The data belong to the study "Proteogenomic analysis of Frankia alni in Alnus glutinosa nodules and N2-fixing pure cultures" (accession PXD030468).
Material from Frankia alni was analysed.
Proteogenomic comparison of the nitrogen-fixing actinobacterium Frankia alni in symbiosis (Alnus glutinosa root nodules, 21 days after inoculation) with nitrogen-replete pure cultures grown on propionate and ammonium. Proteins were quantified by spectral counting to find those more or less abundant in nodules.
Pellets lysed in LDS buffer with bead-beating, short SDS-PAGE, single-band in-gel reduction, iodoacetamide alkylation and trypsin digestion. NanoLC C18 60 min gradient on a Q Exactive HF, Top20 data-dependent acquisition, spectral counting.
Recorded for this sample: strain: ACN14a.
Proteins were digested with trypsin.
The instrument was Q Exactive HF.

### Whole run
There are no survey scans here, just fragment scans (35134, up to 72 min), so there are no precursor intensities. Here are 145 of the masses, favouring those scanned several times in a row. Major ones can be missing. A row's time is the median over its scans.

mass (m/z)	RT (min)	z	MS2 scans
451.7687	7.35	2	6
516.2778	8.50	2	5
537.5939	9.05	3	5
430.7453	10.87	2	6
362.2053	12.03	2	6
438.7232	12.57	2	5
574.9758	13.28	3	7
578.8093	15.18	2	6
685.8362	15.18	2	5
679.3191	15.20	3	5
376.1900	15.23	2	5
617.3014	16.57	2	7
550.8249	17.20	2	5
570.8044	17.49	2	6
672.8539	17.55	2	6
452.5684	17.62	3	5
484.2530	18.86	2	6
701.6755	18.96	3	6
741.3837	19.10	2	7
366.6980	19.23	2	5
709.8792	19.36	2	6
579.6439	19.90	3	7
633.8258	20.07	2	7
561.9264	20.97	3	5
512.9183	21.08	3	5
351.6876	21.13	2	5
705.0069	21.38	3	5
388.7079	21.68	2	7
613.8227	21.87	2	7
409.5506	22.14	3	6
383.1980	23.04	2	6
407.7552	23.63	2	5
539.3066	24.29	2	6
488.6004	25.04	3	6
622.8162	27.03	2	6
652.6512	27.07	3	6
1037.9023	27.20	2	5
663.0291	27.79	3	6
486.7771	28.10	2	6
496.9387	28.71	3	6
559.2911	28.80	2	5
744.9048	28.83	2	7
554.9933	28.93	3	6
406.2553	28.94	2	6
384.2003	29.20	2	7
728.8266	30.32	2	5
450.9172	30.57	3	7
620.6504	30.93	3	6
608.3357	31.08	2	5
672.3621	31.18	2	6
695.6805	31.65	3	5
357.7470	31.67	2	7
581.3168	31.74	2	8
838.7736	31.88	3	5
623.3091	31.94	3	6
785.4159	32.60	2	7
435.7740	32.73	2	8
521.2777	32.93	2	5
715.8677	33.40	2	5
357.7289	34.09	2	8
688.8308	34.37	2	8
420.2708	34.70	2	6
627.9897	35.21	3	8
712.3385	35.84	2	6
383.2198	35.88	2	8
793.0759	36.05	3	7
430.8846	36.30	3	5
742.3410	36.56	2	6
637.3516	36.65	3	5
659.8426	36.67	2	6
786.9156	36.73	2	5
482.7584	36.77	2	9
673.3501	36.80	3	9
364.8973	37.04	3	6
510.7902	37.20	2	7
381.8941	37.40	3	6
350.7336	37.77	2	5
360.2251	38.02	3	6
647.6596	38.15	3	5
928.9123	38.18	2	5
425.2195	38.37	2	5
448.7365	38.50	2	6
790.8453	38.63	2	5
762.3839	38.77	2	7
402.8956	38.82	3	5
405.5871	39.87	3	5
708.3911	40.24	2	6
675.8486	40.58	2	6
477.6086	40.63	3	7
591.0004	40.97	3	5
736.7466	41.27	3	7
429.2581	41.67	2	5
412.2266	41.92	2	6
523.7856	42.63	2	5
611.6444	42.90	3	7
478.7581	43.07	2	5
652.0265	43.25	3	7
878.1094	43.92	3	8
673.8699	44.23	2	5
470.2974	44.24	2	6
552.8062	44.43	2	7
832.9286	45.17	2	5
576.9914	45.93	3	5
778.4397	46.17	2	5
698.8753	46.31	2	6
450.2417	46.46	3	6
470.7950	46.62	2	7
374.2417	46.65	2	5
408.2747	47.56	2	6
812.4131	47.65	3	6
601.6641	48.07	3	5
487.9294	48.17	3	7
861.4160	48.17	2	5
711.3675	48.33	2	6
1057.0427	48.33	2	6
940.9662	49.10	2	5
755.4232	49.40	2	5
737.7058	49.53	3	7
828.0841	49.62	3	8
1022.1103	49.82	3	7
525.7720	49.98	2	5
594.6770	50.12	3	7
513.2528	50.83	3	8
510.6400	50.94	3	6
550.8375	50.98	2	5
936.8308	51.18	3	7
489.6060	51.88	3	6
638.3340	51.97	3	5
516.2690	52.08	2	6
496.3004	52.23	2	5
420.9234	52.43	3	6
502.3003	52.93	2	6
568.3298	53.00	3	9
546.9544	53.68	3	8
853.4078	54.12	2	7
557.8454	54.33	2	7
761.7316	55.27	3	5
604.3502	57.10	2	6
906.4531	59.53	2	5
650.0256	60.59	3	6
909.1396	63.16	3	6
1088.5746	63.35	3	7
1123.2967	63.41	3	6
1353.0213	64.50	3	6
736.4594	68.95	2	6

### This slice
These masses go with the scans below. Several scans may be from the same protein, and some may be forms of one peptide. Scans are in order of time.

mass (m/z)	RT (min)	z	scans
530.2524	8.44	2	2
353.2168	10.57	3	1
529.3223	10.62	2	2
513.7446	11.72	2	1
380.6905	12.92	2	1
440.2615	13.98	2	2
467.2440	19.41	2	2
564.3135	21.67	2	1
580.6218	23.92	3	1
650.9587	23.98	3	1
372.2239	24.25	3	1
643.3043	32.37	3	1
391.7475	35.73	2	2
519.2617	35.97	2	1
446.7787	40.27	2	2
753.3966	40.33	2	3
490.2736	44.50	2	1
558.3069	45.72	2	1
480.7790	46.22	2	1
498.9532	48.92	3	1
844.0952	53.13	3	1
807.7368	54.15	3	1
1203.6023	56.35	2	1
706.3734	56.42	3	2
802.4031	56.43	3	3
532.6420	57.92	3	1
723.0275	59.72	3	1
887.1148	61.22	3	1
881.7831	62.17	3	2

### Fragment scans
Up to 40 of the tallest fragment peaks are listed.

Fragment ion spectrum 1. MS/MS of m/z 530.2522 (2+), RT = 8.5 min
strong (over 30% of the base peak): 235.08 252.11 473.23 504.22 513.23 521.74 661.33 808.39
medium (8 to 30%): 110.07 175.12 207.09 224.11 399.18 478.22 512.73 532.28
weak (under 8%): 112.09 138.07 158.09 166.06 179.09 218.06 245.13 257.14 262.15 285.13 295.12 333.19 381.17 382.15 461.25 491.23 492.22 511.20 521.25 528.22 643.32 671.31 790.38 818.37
Possible peptides:
#1 NHFEAQASR | 99%
Source protein: Fumarate hydratase class II (fumC, Q0RCP9)
Annotation: 175.12 y1, 262.15 y2, 333.19 y3, 461.25 y4, 532.28 y5, 661.33 y6, 808.39 y7, 473.23 y8++, 252.11 b2, 399.18 b3, 528.22 b4, 158.09 y1-NH3, 245.13 y2-NH3, 643.32 y6-H2O, 790.38 y7-H2O, 235.08 b2-NH3, 381.17 b3-H2O, 382.15 b3-NH3, 511.20 b4-NH3, 224.11 a2, 521.25 precursor-H2O++, 521.74 precursor-NH3++, 257.14 internal-HF-CO, 285.13 internal-HF, 110.07 immonium H, 112.09 immonium R-NH3

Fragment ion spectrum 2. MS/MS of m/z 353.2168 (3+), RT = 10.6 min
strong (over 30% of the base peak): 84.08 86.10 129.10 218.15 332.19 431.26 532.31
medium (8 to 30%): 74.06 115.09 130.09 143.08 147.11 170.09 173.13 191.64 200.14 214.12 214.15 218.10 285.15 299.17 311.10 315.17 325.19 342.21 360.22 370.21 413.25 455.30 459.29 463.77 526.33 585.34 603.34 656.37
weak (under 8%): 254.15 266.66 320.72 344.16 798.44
Possible peptides:
#1 IKAAAATVNAK | 99%
Source protein: Fumarate hydratase class II (fumC, Q0RCP9)
Annotation: 147.11 y1, 74.06 y1++, 218.15 y2, 332.19 y3, 431.26 y4, 532.31 y5, 266.66 y5++, 603.34 y6, 455.30 b5, 526.33 b6, 129.10 y1-H2O, 130.09 y1-NH3, 200.14 y2-H2O, 315.17 y3-NH3, 413.25 y4-H2O, 585.34 y6-H2O, 656.37 y7-H2O, 798.44 y9-H2O, 463.77 y10-H2O++, 115.09 internal-AA-CO, 143.08 internal-AA, 214.12 internal-VN, 285.15 internal-VNA, 342.21 internal-KAAA, 84.08 immonium K-NH3, 86.10 immonium L/I

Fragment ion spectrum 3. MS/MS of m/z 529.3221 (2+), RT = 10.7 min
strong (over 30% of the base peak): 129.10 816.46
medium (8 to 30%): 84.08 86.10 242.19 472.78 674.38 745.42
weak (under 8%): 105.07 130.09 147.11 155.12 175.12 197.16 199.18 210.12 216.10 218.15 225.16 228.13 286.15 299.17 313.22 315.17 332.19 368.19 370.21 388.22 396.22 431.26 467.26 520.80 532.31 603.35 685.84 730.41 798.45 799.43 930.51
Same neutral mass as scan 2, at another charge and at about the same time. Shared peaks include that scan's y1, y2, y3, y4, y5 and y6.
Possible peptides:
#1 IKAAAATVNAK | 99%
Source protein: Fumarate hydratase class II (fumC, Q0RCP9)
Annotation: 147.11 y1, 218.15 y2, 332.19 y3, 431.26 y4, 532.31 y5, 603.35 y6, 674.38 y7, 745.42 y8, 816.46 y9, 472.78 y10++, 242.19 b2, 313.22 b3, 129.10 y1-H2O, 130.09 y1-NH3, 315.17 y3-NH3, 798.45 y9-H2O, 799.43 y9-NH3, 225.16 b2-NH3, 84.08 immonium K-NH3, 86.10 immonium L/I

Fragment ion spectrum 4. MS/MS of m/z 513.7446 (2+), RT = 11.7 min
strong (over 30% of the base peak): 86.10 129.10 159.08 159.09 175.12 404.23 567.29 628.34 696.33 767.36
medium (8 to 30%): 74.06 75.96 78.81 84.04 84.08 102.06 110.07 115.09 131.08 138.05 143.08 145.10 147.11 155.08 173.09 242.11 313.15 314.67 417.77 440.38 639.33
Possible peptides:
#1 TGTAEYGATR | 99%
Source protein: GMP synthase [glutamine-hydrolyzing] (guaA, Q0RRK6)
Annotation: 175.12 y1, 404.23 y4, 567.29 y5, 696.33 y6, 767.36 y7, 159.08 b2, 242.11 b3-H2O, 313.15 b4-H2O, 74.06 a1, 131.08 a2, 145.10 internal-TA-CO, 155.08 internal-TA-H2O, 173.09 internal-TA, 84.04 immonium E-H2O, 102.06 immonium E

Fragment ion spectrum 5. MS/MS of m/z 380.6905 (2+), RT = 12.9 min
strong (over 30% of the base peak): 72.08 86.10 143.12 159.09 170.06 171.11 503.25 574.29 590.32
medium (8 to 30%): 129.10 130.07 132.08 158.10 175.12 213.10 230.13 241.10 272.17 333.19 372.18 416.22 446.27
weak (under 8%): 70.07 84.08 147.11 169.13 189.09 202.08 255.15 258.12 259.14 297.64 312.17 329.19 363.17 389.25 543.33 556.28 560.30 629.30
Possible peptides:
#1 WASSGPR | 99%
Source protein: Fumarate hydratase class II (fumC, Q0RCP9)
Annotation: 175.12 y1, 272.17 y2, 329.19 y3, 416.22 y4, 503.25 y5, 574.29 y6, 258.12 b2, 255.15 y2-NH3, 312.17 y3-NH3, 556.28 y6-H2O, 230.13 a2, 372.18 precursor-NH3++, 70.07 immonium P, 159.09 immonium W

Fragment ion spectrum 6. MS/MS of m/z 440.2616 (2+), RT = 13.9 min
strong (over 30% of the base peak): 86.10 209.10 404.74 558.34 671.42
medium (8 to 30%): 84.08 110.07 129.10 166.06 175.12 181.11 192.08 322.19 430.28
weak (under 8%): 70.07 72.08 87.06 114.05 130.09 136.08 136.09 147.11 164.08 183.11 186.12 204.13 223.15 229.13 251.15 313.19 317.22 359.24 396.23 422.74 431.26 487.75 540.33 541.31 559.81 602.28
Possible peptides:
#1 AHIQALAR | 99%
Source protein: Fumarate hydratase class II (fumC, Q0RCP9)
Annotation: 175.12 y1, 359.24 y3, 430.28 y4, 558.34 y5, 671.42 y6, 404.74 y7++, 209.10 b2, 322.19 b3, 229.13 y2-NH3, 541.31 y5-NH3, 396.23 y7-NH3++, 181.11 a2, 223.15 internal-HI-CO, 251.15 internal-HI, 313.19 internal-IQA, 86.10 immonium L/I, 110.07 immonium H

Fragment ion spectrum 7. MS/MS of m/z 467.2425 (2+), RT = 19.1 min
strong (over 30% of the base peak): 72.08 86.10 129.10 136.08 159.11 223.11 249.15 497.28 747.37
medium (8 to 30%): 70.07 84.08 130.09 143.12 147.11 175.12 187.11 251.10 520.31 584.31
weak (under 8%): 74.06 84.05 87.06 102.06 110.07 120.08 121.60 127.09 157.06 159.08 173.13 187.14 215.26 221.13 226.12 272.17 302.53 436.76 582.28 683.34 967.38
Possible peptides:
#1 SVYSPGAPR | 95%
Source protein: GMP synthase [glutamine-hydrolyzing] (guaA, Q0RRK6)
Annotation: 175.12 y1, 272.17 y2, 497.28 y5, 249.15 y5++, 584.31 y6, 747.37 y7, 187.11 b2, 159.11 a2, 223.11 internal-YS-CO, 226.12 internal-PGA, 251.10 internal-YS, 70.07 immonium P, 72.08 immonium V, 136.08 immonium Y

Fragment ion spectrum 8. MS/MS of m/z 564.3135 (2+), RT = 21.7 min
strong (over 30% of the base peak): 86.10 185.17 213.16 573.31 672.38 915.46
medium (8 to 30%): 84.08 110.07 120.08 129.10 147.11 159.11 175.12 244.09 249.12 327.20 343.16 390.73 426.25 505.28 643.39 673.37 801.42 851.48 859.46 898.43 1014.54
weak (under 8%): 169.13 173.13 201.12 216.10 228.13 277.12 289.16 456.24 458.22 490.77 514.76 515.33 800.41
Possible peptides:
#1 IVNEVGQVNR | 99%
Source protein: GMP synthase [glutamine-hydrolyzing] (guaA, Q0RRK6)
Annotation: 175.12 y1, 289.16 y2, 573.31 y5, 672.38 y6, 801.42 y7, 915.46 y8, 1014.54 y9, 213.16 b2, 327.20 b3, 456.24 b4, 898.43 y8-NH3, 185.17 a2, 216.10 internal-NE-CO, 228.13 internal-QV, 244.09 internal-NE, 343.16 internal-VNE, 86.10 immonium L/I

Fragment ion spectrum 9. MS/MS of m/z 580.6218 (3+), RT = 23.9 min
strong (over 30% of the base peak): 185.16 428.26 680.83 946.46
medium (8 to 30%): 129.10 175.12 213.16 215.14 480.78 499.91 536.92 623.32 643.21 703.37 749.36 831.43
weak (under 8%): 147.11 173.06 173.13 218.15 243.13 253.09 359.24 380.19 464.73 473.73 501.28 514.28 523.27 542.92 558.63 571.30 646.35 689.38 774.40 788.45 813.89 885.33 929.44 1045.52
Possible peptides:
#1 IEHDSMGDVRVPASAR | 99%
Source protein: Fumarate hydratase class II (fumC, Q0RCP9)
Annotation: 175.12 y1, 501.28 y5, 428.26 y8++, 514.28 y10++, 623.32 y12++, 680.83 y13++, 749.36 y14++, 499.91 y14+++, 813.89 y15++, 542.92 y15+++, 243.13 b2, 380.19 b3, 885.33 b8, 571.30 y11-NH3++, 215.14 a2, 173.06 internal-GD, 253.09 internal-HD

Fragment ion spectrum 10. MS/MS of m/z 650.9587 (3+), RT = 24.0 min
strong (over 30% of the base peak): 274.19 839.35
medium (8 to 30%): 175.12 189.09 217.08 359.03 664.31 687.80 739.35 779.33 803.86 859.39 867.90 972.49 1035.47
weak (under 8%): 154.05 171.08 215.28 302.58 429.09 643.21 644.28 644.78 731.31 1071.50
Possible peptides:
#1 SEQEYRIEHDSMGDVR | 99%
Source protein: Fumarate hydratase class II (fumC, Q0RCP9)
Annotation: 175.12 y1, 274.19 y2, 664.31 y6, 779.33 y7, 739.35 y12++, 803.86 y13++, 867.90 y14++, 217.08 b2, 1035.47 b8, 644.28 b10++, 687.80 b11++, 839.35 b14++, 859.39 y14-NH3++, 189.09 a2, 644.78 b10++ iso1

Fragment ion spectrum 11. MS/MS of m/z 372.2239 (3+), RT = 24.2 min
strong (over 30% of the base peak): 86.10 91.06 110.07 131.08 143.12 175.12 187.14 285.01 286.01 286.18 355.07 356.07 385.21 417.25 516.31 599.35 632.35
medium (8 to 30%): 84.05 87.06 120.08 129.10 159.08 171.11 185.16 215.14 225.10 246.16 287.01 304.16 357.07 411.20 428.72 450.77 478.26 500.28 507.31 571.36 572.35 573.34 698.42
Possible peptides:
#1 TIREVVIER | 99%
Source protein: Fumarate hydratase class II (fumC, Q0RCP9)
Annotation: 175.12 y1, 304.16 y2, 417.25 y3, 516.31 y4, 450.77 y7++, 507.31 y8++, 215.14 b2, 500.28 b4, 599.35 b5, 698.42 b6, 187.14 a2, 84.05 immonium E-H2O, 86.10 immonium L/I

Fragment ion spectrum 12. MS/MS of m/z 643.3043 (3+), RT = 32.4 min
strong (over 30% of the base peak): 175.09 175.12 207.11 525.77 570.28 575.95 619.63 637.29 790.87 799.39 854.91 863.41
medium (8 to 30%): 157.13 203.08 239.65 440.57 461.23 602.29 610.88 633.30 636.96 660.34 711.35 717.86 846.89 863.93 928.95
Possible peptides:
#1 AMQYDLRENAEEFRR | 90%
Source protein: Uncharacterized protein (FRAAL2211, Q0RNM6)
Annotation: 175.12 y1, 239.65 y3++, 461.23 y7++, 660.34 y10++, 717.86 y11++, 799.39 y12++, 863.41 y13++, 575.95 y13+++, 928.95 y14++, 619.63 y14+++, 203.08 b2, 790.87 y12-NH3++, 854.91 y13-NH3++, 175.09 a2, 637.29 precursor-H2O+++

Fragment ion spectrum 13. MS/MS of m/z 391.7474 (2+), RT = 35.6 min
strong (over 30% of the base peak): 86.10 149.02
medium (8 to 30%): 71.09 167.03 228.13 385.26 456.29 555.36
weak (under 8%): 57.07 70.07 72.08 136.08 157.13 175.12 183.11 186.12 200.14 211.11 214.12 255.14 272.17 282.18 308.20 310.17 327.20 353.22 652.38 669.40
Possible peptides:
#1 LNVALPR | 99%
Source protein: Fumarate hydratase class II (fumC, Q0RCP9)
Annotation: 175.12 y1, 272.17 y2, 385.26 y3, 456.29 y4, 555.36 y5, 669.40 y6, 228.13 b2, 327.20 b3, 255.14 y2-NH3, 652.38 y6-NH3, 211.11 b2-NH3, 310.17 b3-NH3, 200.14 a2, 186.12 internal-NV-CO, 214.12 internal-NV, 282.18 internal-ALP, 70.07 immonium P, 72.08 immonium V, 86.10 immonium L/I

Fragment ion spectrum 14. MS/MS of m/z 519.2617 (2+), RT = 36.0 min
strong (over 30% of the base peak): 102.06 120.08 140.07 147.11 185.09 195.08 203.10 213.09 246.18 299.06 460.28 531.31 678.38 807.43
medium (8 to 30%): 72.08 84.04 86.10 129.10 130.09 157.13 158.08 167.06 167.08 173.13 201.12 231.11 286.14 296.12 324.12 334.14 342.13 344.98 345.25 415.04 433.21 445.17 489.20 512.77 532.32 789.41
Possible peptides:
#1 ETEFADVVK | 99%
Source protein: Fumarate hydratase class II (fumC, Q0RCP9)
Annotation: 147.11 y1, 246.18 y2, 345.25 y3, 460.28 y4, 531.31 y5, 678.38 y6, 807.43 y7, 129.10 y1-H2O, 130.09 y1-NH3, 789.41 y7-H2O, 213.09 b2-H2O, 342.13 b3-H2O, 489.20 b4-H2O, 102.06 a1, 203.10 a2, 286.14 internal-ADV, 334.14 internal-FAD, 433.21 internal-FADV, 72.08 immonium V, 84.04 immonium E-H2O, 120.08 immonium F

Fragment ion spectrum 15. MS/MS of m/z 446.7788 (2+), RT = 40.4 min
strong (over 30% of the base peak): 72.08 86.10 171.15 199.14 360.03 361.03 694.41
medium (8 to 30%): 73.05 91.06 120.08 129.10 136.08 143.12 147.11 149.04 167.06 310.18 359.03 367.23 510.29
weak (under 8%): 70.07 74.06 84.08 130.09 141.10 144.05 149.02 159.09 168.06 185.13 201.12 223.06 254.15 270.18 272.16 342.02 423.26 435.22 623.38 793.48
Possible peptides:
#1 VVAISLYK | 99%
Source protein: Fumarate hydratase class II (fumC, Q0RCP9)
Annotation: 147.11 y1, 310.18 y2, 423.26 y3, 510.29 y4, 623.38 y5, 694.41 y6, 793.48 y7, 199.14 b2, 270.18 b3, 129.10 y1-H2O, 130.09 y1-NH3, 171.15 a2, 185.13 internal-AI, 201.12 internal-IS, 254.15 internal-AIS-H2O, 272.16 internal-AIS, 72.08 immonium V, 84.08 immonium K-NH3, 86.10 immonium L/I, 136.08 immonium Y

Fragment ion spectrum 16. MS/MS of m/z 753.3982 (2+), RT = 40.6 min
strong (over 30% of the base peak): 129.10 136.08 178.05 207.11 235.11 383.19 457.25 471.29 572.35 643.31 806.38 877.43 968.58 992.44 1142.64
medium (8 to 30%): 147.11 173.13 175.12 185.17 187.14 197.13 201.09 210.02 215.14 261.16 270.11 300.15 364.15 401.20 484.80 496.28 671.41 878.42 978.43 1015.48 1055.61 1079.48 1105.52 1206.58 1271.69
Possible peptides:
#1 YAESSPSIVTPLNK | 99%
Source protein: Fumarate hydratase class II (fumC, Q0RCP9)
Annotation: 147.11 y1, 261.16 y2, 471.29 y4, 572.35 y5, 671.41 y6, 968.58 y9, 484.80 y9++, 1055.61 y10, 1142.64 y11, 1271.69 y12, 235.11 b2, 364.15 b3, 129.10 y1-H2O, 207.11 a2, 201.09 internal-AE, 136.08 immonium Y
Another precursor seems to contribute: ADLTIDAYGEPANR [z=2] - 175.12 y1, 300.15 b3, 401.20 b4, 457.25 y4, 643.31 y6, 806.38 y7, 992.44 y9, 1105.52 y10, 1206.58 y11

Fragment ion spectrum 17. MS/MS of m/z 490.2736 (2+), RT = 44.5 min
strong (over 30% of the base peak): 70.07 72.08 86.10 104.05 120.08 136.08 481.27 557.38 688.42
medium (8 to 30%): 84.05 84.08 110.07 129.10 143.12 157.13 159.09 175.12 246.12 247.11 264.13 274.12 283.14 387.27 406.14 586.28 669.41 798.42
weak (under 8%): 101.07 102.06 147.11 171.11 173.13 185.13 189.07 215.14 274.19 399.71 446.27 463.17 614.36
Possible peptides:
#1 QYMGLLVR | 99%
Source protein: Uncharacterized protein (FRAAL2211, Q0RNM6)
Annotation: 175.12 y1, 274.19 y2, 387.27 y3, 557.38 y5, 688.42 y6, 274.12 b2-H2O, 406.14 b3-NH3, 463.17 b4-NH3, 101.07 a1, 264.13 a2, 481.27 precursor-H2O++, 143.12 internal-GL-CO, 171.11 internal-GL, 189.07 internal-MG, 72.08 immonium V, 84.05 immonium Q-NH3, 86.10 immonium L/I, 104.05 immonium M, 136.08 immonium Y

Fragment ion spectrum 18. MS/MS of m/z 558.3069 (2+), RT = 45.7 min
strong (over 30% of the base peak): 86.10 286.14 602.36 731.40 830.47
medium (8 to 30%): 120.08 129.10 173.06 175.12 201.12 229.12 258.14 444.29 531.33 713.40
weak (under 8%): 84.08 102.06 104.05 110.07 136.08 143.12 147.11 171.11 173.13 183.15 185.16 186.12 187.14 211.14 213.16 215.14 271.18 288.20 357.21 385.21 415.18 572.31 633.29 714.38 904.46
Possible peptides:
#1 DGLVEASGVLR | 99%
Source protein: Fumarate hydratase class II (fumC, Q0RCP9)
Annotation: 175.12 y1, 288.20 y2, 444.29 y4, 531.33 y5, 602.36 y6, 731.40 y7, 830.47 y8, 173.06 b2, 286.14 b3, 385.21 b4, 271.18 y2-NH3, 713.40 y7-H2O, 714.38 y7-NH3, 258.14 a3, 357.21 a4, 143.12 internal-GL-CO, 171.11 internal-GL, 185.16 internal-LV-CO, 201.12 internal-VE-CO, 213.16 internal-LV, 229.12 internal-VE, 86.10 immonium L/I, 102.06 immonium E

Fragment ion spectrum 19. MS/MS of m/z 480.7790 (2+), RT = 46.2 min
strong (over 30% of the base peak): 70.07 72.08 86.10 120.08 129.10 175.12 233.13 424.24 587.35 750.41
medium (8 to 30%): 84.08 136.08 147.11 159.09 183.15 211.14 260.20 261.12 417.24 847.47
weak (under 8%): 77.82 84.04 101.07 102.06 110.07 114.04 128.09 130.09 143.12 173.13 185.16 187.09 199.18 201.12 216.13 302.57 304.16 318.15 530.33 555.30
Possible peptides:
#1 LPYGLLER | 99%
Source protein: GMP synthase [glutamine-hydrolyzing] (guaA, Q0RRK6)
Annotation: 175.12 y1, 304.16 y2, 417.24 y3, 530.33 y4, 587.35 y5, 750.41 y6, 847.47 y7, 424.24 y7++, 211.14 b2, 183.15 a2, 233.13 internal-PY-CO, 261.12 internal-PY, 318.15 internal-PYG, 70.07 immonium P, 84.04 immonium E-H2O, 86.10 immonium L/I, 102.06 immonium E, 136.08 immonium Y

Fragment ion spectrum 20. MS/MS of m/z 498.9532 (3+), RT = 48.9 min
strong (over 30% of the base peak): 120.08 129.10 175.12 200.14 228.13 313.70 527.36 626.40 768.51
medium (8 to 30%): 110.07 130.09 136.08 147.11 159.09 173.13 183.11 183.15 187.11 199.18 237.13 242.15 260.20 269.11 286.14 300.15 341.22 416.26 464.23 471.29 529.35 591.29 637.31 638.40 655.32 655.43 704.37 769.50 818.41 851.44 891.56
Possible peptides:
#1 MHTLTALTPLLQR | 99%
Source protein: Uncharacterized protein (FRAAL2211, Q0RNM6)
Annotation: 175.12 y1, 416.26 y3, 529.35 y4, 626.40 y5, 313.70 y5++, 269.11 b2, 655.32 b6, 637.31 b6-H2O, 851.44 b8-H2O, 110.07 immonium H

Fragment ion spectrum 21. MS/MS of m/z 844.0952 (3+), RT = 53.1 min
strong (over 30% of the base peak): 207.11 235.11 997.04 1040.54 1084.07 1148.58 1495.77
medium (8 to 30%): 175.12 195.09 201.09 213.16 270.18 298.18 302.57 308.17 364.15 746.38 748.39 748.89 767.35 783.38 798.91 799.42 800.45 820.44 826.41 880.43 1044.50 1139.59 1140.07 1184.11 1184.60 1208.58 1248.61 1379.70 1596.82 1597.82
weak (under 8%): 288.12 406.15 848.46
Against scan 16, this peptide measures about 1024.48 Da heavier. Shared peaks include scan 16's b2 and b3. Moved by the same mass, divided by the ion's charge: scan 16's y4 to 1495.77 (y13 here), y5 to 1596.82 (y14 here), y9++ to 997.04 (y18++ here).
Possible peptides:
#1 YAESSPSIVTPLNKYIGYEEAAK | 90%
Source protein: Fumarate hydratase class II (fumC, Q0RCP9)
Annotation: 767.35 y7, 880.43 y8, 1495.77 y13, 748.39 y13++, 1596.82 y14, 798.91 y14++, 848.46 y15++, 997.04 y18++, 1040.54 y19++, 1084.07 y20++, 1148.58 y21++, 1184.11 y22++, 235.11 b2, 364.15 b3, 1139.59 y21-H2O++, 1140.07 y21-NH3++, 207.11 a2, 201.09 internal-AE, 213.16 internal-IV, 288.12 internal-AES, 298.18 internal-PSI, 748.89 y13++ iso1, 1597.82 y14 iso1

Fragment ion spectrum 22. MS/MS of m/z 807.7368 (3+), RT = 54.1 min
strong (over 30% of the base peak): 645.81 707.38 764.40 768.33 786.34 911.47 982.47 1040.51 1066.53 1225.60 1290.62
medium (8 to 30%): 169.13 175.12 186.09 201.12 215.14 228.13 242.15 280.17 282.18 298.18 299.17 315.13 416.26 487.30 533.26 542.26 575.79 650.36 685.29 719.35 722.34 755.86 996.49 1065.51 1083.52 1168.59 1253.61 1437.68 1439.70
Possible peptides:
#1 THLM[Oxidation]DATPVTLGQEFGGYAAAVR | 98%
Source protein: Fumarate hydratase class II (fumC, Q0RCP9)
Annotation: 175.12 y1, 416.26 y4, 487.30 y5, 650.36 y6, 707.38 y7, 764.40 y8, 911.47 y9, 1040.51 y10, 1168.59 y11, 1225.60 y12, 685.29 b6, 786.34 b7, 982.47 b9, 1083.52 b10, 542.26 b10++, 1253.61 b12, 755.86 b14++, 575.79 y11-H2O++, 722.34 b7-CH4SO, 768.33 b7-H2O, 1065.51 b10-H2O, 533.26 b10-H2O++, 186.09 internal-GQ, 201.12 internal-VT, 215.14 internal-TL, 242.15 internal-AAV, 280.17 internal-TPV-H2O, 298.18 internal-TPV, 299.17 internal-LGQ, 315.13 internal-GQE

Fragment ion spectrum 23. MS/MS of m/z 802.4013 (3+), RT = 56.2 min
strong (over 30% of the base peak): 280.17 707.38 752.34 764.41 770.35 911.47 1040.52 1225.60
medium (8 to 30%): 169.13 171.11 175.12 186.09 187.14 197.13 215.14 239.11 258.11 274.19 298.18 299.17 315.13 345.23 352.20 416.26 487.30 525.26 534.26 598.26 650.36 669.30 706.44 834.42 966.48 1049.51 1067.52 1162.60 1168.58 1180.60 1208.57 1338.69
Compared with scan 22, this peptide measures about 16.01 Da lighter. The peaks in common include that scan's y5, y6, y7, y8, y9, y10, y11 and y12. Moved by the same mass, divided by the ion's charge: that scan's b7 to 770.35, b9 to 966.48, b10 to 1067.52, b10++ to 534.26.
Possible peptides:
#1 THLMDATPVTLGQEFGGYAAAVR | 99%
Source protein: Fumarate hydratase class II (fumC, Q0RCP9)
Annotation: 175.12 y1, 274.19 y2, 345.23 y3, 416.26 y4, 487.30 y5, 650.36 y6, 707.38 y7, 764.41 y8, 911.47 y9, 1040.52 y10, 1168.58 y11, 1225.60 y12, 1338.69 y13, 239.11 b2, 352.20 b3, 598.26 b5, 669.30 b6, 770.35 b7, 966.48 b9, 1067.52 b10, 534.26 b10++, 1180.60 b11, 1208.57 y12-NH3, 752.34 b7-H2O, 1049.51 b10-H2O, 525.26 b10-H2O++, 1162.60 b11-H2O, 169.13 internal-PV-CO, 171.11 internal-LG, 186.09 internal-GQ, 187.14 internal-TL-CO, 197.13 internal-PV, 215.14 internal-TL, 258.11 internal-QE, 280.17 internal-TPV-H2O, 298.18 internal-TPV, 299.17 internal-LGQ, 315.13 internal-GQE

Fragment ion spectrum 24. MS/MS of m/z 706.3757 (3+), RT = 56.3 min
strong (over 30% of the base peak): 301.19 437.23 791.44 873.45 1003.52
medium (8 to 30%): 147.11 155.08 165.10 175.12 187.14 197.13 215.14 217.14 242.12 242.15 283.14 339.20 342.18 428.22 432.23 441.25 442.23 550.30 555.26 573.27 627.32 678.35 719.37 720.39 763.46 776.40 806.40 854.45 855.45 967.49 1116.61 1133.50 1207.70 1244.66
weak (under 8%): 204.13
Possible peptides:
#1 AGLGEIHLPDLQPGSSIMPGK | 99%
Source protein: Fumarate hydratase class II (fumC, Q0RCP9)
Annotation: 147.11 y1, 204.13 y2, 301.19 y3, 432.23 y4, 719.37 y7, 776.40 y8, 873.45 y9, 437.23 y9++, 720.39 y14++, 242.15 b3, 428.22 b5, 678.35 b7, 791.44 b8, 1003.52 b10, 1116.61 b11, 1244.66 b12, 855.45 y9-H2O, 155.08 internal-PG, 242.12 internal-PGS, 283.14 internal-QPG, 339.20 internal-LQP, 442.23 internal-PGSSI, 573.27 internal-PGSSIM

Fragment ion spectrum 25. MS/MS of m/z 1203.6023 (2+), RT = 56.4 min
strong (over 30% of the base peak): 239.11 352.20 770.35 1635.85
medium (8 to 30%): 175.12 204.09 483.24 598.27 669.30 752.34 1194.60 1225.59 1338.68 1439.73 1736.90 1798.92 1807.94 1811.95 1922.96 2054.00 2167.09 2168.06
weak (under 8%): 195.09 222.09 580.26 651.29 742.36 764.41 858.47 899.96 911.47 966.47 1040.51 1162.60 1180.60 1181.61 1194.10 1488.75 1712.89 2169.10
Possible peptides:
#1 THLMDATPVTLGQEFGGYAAAVR selected as M+1 | 99%
Source protein: Fumarate hydratase class II (fumC, Q0RCP9)
Annotation: 175.12 y1, 764.41 y8, 911.47 y9, 1040.51 y10, 1225.59 y12, 1338.68 y13, 1439.73 y14, 1635.85 y16, 1736.90 y17, 1807.94 y18, 1922.96 y19, 2054.00 y20, 2167.09 y21, 239.11 b2, 352.20 b3, 483.24 b4, 598.27 b5, 669.30 b6, 770.35 b7, 966.47 b9, 1180.60 b11, 580.26 b5-H2O, 651.29 b6-H2O, 752.34 b7-H2O, 1162.60 b11-H2O, 742.36 a7, 1194.10 precursor-H2O++, 1181.61 b11 iso1, 1194.60 precursor-H2O++ iso1

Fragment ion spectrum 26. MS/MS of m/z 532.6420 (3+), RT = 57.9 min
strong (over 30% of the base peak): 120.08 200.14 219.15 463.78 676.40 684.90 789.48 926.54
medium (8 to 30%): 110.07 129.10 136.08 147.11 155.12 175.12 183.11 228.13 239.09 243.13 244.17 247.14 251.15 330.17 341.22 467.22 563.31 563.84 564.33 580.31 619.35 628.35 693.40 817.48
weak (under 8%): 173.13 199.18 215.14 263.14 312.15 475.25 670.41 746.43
Possible peptides:
#1 NLLESIHILSTISR | 99%
Source protein: Fumarate hydratase class II (fumC, Q0RCP9)
Annotation: 175.12 y1, 563.31 y5, 676.40 y6, 789.48 y7, 926.54 y8, 463.78 y8++, 563.84 y10++, 628.35 y11++, 684.90 y12++, 228.13 b2, 341.22 b3, 619.35 y11-H2O++, 200.14 a2, 215.14 internal-TI, 243.13 internal-LE, 251.15 internal-IH, 312.15 internal-LES-H2O, 330.17 internal-LES, 467.22 internal-ESIH, 110.07 immonium H

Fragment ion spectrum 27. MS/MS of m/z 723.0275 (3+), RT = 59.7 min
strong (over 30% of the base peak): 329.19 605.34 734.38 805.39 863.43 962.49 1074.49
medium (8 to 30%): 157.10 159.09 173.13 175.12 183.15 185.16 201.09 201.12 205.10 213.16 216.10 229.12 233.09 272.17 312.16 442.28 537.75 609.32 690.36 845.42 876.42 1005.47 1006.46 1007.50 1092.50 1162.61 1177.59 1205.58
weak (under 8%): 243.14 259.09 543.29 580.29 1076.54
Possible peptides:
#1 GTREVFDAESLVEEYLGPR | 99%
Source protein: Uncharacterized protein (FRAAL2211, Q0RNM6)
Annotation: 175.12 y1, 272.17 y2, 329.19 y3, 442.28 y4, 605.34 y5, 734.38 y6, 863.43 y7, 962.49 y8, 1162.61 y10, 543.29 b5, 690.36 b6, 805.39 b7, 876.42 b8, 1005.47 b9, 1092.50 b10, 1205.58 b11, 312.16 y3-NH3, 845.42 y7-H2O, 1074.49 b10-H2O, 537.75 b10-H2O++, 173.13 internal-SL-CO, 185.16 internal-LV-CO, 201.09 internal-AE, 201.12 internal-SL, 213.16 internal-LV, 229.12 internal-EV, 259.09 internal-EE

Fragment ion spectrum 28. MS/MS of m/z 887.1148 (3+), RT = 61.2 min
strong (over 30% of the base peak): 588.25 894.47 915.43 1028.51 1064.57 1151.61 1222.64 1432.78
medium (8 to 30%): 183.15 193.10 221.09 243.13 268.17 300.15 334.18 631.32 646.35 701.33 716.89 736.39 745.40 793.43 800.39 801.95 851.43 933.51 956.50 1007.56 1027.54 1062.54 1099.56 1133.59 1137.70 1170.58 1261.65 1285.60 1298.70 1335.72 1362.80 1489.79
Possible peptides:
#1 GYIEAGKLTEAQLDAALDVLSM[Oxidation]THP | 98%
Source protein: Fumarate hydratase class II (fumC, Q0RCP9)
Annotation: 588.25 y5, 701.33 y6, 800.39 y7, 915.43 y8, 1028.51 y9, 1099.56 y10, 1170.58 y11, 1285.60 y12, 221.09 b2, 334.18 b3, 933.51 b9, 1062.54 b10, 1133.59 b11, 1261.65 b12, 631.32 b12++, 851.43 y8-CH4SO, 736.39 b14-H2O++, 1027.54 b20-H2O++, 193.10 a2, 243.13 internal-IE, 300.15 internal-LDA

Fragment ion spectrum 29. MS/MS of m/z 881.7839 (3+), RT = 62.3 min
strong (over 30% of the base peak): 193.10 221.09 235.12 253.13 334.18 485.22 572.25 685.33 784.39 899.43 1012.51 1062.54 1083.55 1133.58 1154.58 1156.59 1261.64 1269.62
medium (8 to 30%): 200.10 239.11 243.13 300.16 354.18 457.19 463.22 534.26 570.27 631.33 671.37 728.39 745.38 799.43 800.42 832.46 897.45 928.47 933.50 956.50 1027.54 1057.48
Against scan 28, the neutral mass is about 15.99 Da lighter. Shared peaks include scan 28's b2, b3, b9, b10, b11, b12 and b12++. Moved by the same mass: that scan's y5 to 572.25, y6 to 685.33, y8 to 899.43, y9 to 1012.51, y10 to 1083.55.
Possible peptides:
#1 GYIEAGKLTEAQLDAALDVLSMTHP | 99%
Source protein: Fumarate hydratase class II (fumC, Q0RCP9)
Annotation: 253.13 y2, 354.18 y3, 485.22 y4, 572.25 y5, 685.33 y6, 899.43 y8, 1012.51 y9, 1083.55 y10, 1154.58 y11, 1269.62 y12, 221.09 b2, 334.18 b3, 463.22 b4, 534.26 b5, 832.46 b8, 933.50 b9, 1062.54 b10, 1133.58 b11, 1261.64 b12, 631.33 b12++, 745.38 b14++, 235.12 y2-H2O, 1027.54 b20-H2O++, 193.10 a2, 200.10 internal-AQ, 239.11 internal-TH, 243.13 internal-IE, 300.16 internal-LDA, 457.19 internal-SMTH

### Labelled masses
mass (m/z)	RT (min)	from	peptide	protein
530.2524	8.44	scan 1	NHFEAQASR	fumC
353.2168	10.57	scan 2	IKAAAATVNAK	fumC
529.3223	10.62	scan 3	IKAAAATVNAK	fumC
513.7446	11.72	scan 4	TGTAEYGATR	guaA
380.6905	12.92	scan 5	WASSGPR	fumC
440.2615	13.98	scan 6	AHIQALAR	fumC
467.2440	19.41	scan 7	SVYSPGAPR	guaA
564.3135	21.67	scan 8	IVNEVGQVNR	guaA
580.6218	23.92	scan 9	IEHDSMGDVRVPASAR	fumC
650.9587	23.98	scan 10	SEQEYRIEHDSMGDVR	fumC
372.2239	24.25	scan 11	TIREVVIER	fumC
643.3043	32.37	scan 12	AMQYDLRENAEEFRR	Uncharacterized protein (Q0RNM6)
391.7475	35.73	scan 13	LNVALPR	fumC
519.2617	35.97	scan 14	ETEFADVVK	fumC
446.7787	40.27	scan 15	VVAISLYK	fumC
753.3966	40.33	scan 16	YAESSPSIVTPLNK	fumC
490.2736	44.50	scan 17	QYMGLLVR	Uncharacterized protein (Q0RNM6)
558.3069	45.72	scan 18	DGLVEASGVLR	fumC
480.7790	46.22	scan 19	LPYGLLER	guaA
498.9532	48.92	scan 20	MHTLTALTPLLQR	Uncharacterized protein (Q0RNM6)
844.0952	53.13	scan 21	YAESSPSIVTPLNKYIGYEEAAK	fumC
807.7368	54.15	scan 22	THLM[Oxidation]DATPVTLGQEFGGYAAAVR	fumC
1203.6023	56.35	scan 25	THLMDATPVTLGQEFGGYAAAVR selected as M+1	fumC
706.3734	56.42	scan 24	AGLGEIHLPDLQPGSSIMPGK	fumC
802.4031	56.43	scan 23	THLMDATPVTLGQEFGGYAAAVR	fumC
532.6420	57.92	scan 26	NLLESIHILSTISR	fumC
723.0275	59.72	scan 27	GTREVFDAESLVEEYLGPR	Uncharacterized protein (Q0RNM6)
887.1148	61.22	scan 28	GYIEAGKLTEAQLDAALDVLSM[Oxidation]THP	fumC
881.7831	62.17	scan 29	GYIEAGKLTEAQLDAALDVLSMTHP	fumC

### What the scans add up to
- Scans 1, 2, 3, 5, 6, 9, 10, 11, 13, 14, 15, 16, 18, 21, 22, 23, 24, 25, 26, 28 and 29: 17 peptides of Fumarate hydratase class II (fumC, Q0RCP9). These scans cover residues 19-40, 62-80, 188-196, 200-222, 228-234, 276-303, 310-337, 381-394, 414-436 and 447-480 of its 480 residues.
- Scans 4, 7, 8 and 19: 4 peptides of GMP synthase [glutamine-hydrolyzing] (guaA, Q0RRK6). These scans cover residues 101-109, 142-151, 525-532 and 537-546 of its 562 residues.
- Scans 12, 17, 20 and 27: 4 peptides of Uncharacterized protein (FRAAL2211, Q0RNM6). These scans cover residues 6-24, 67-79 and 164-186 of its 214 residues.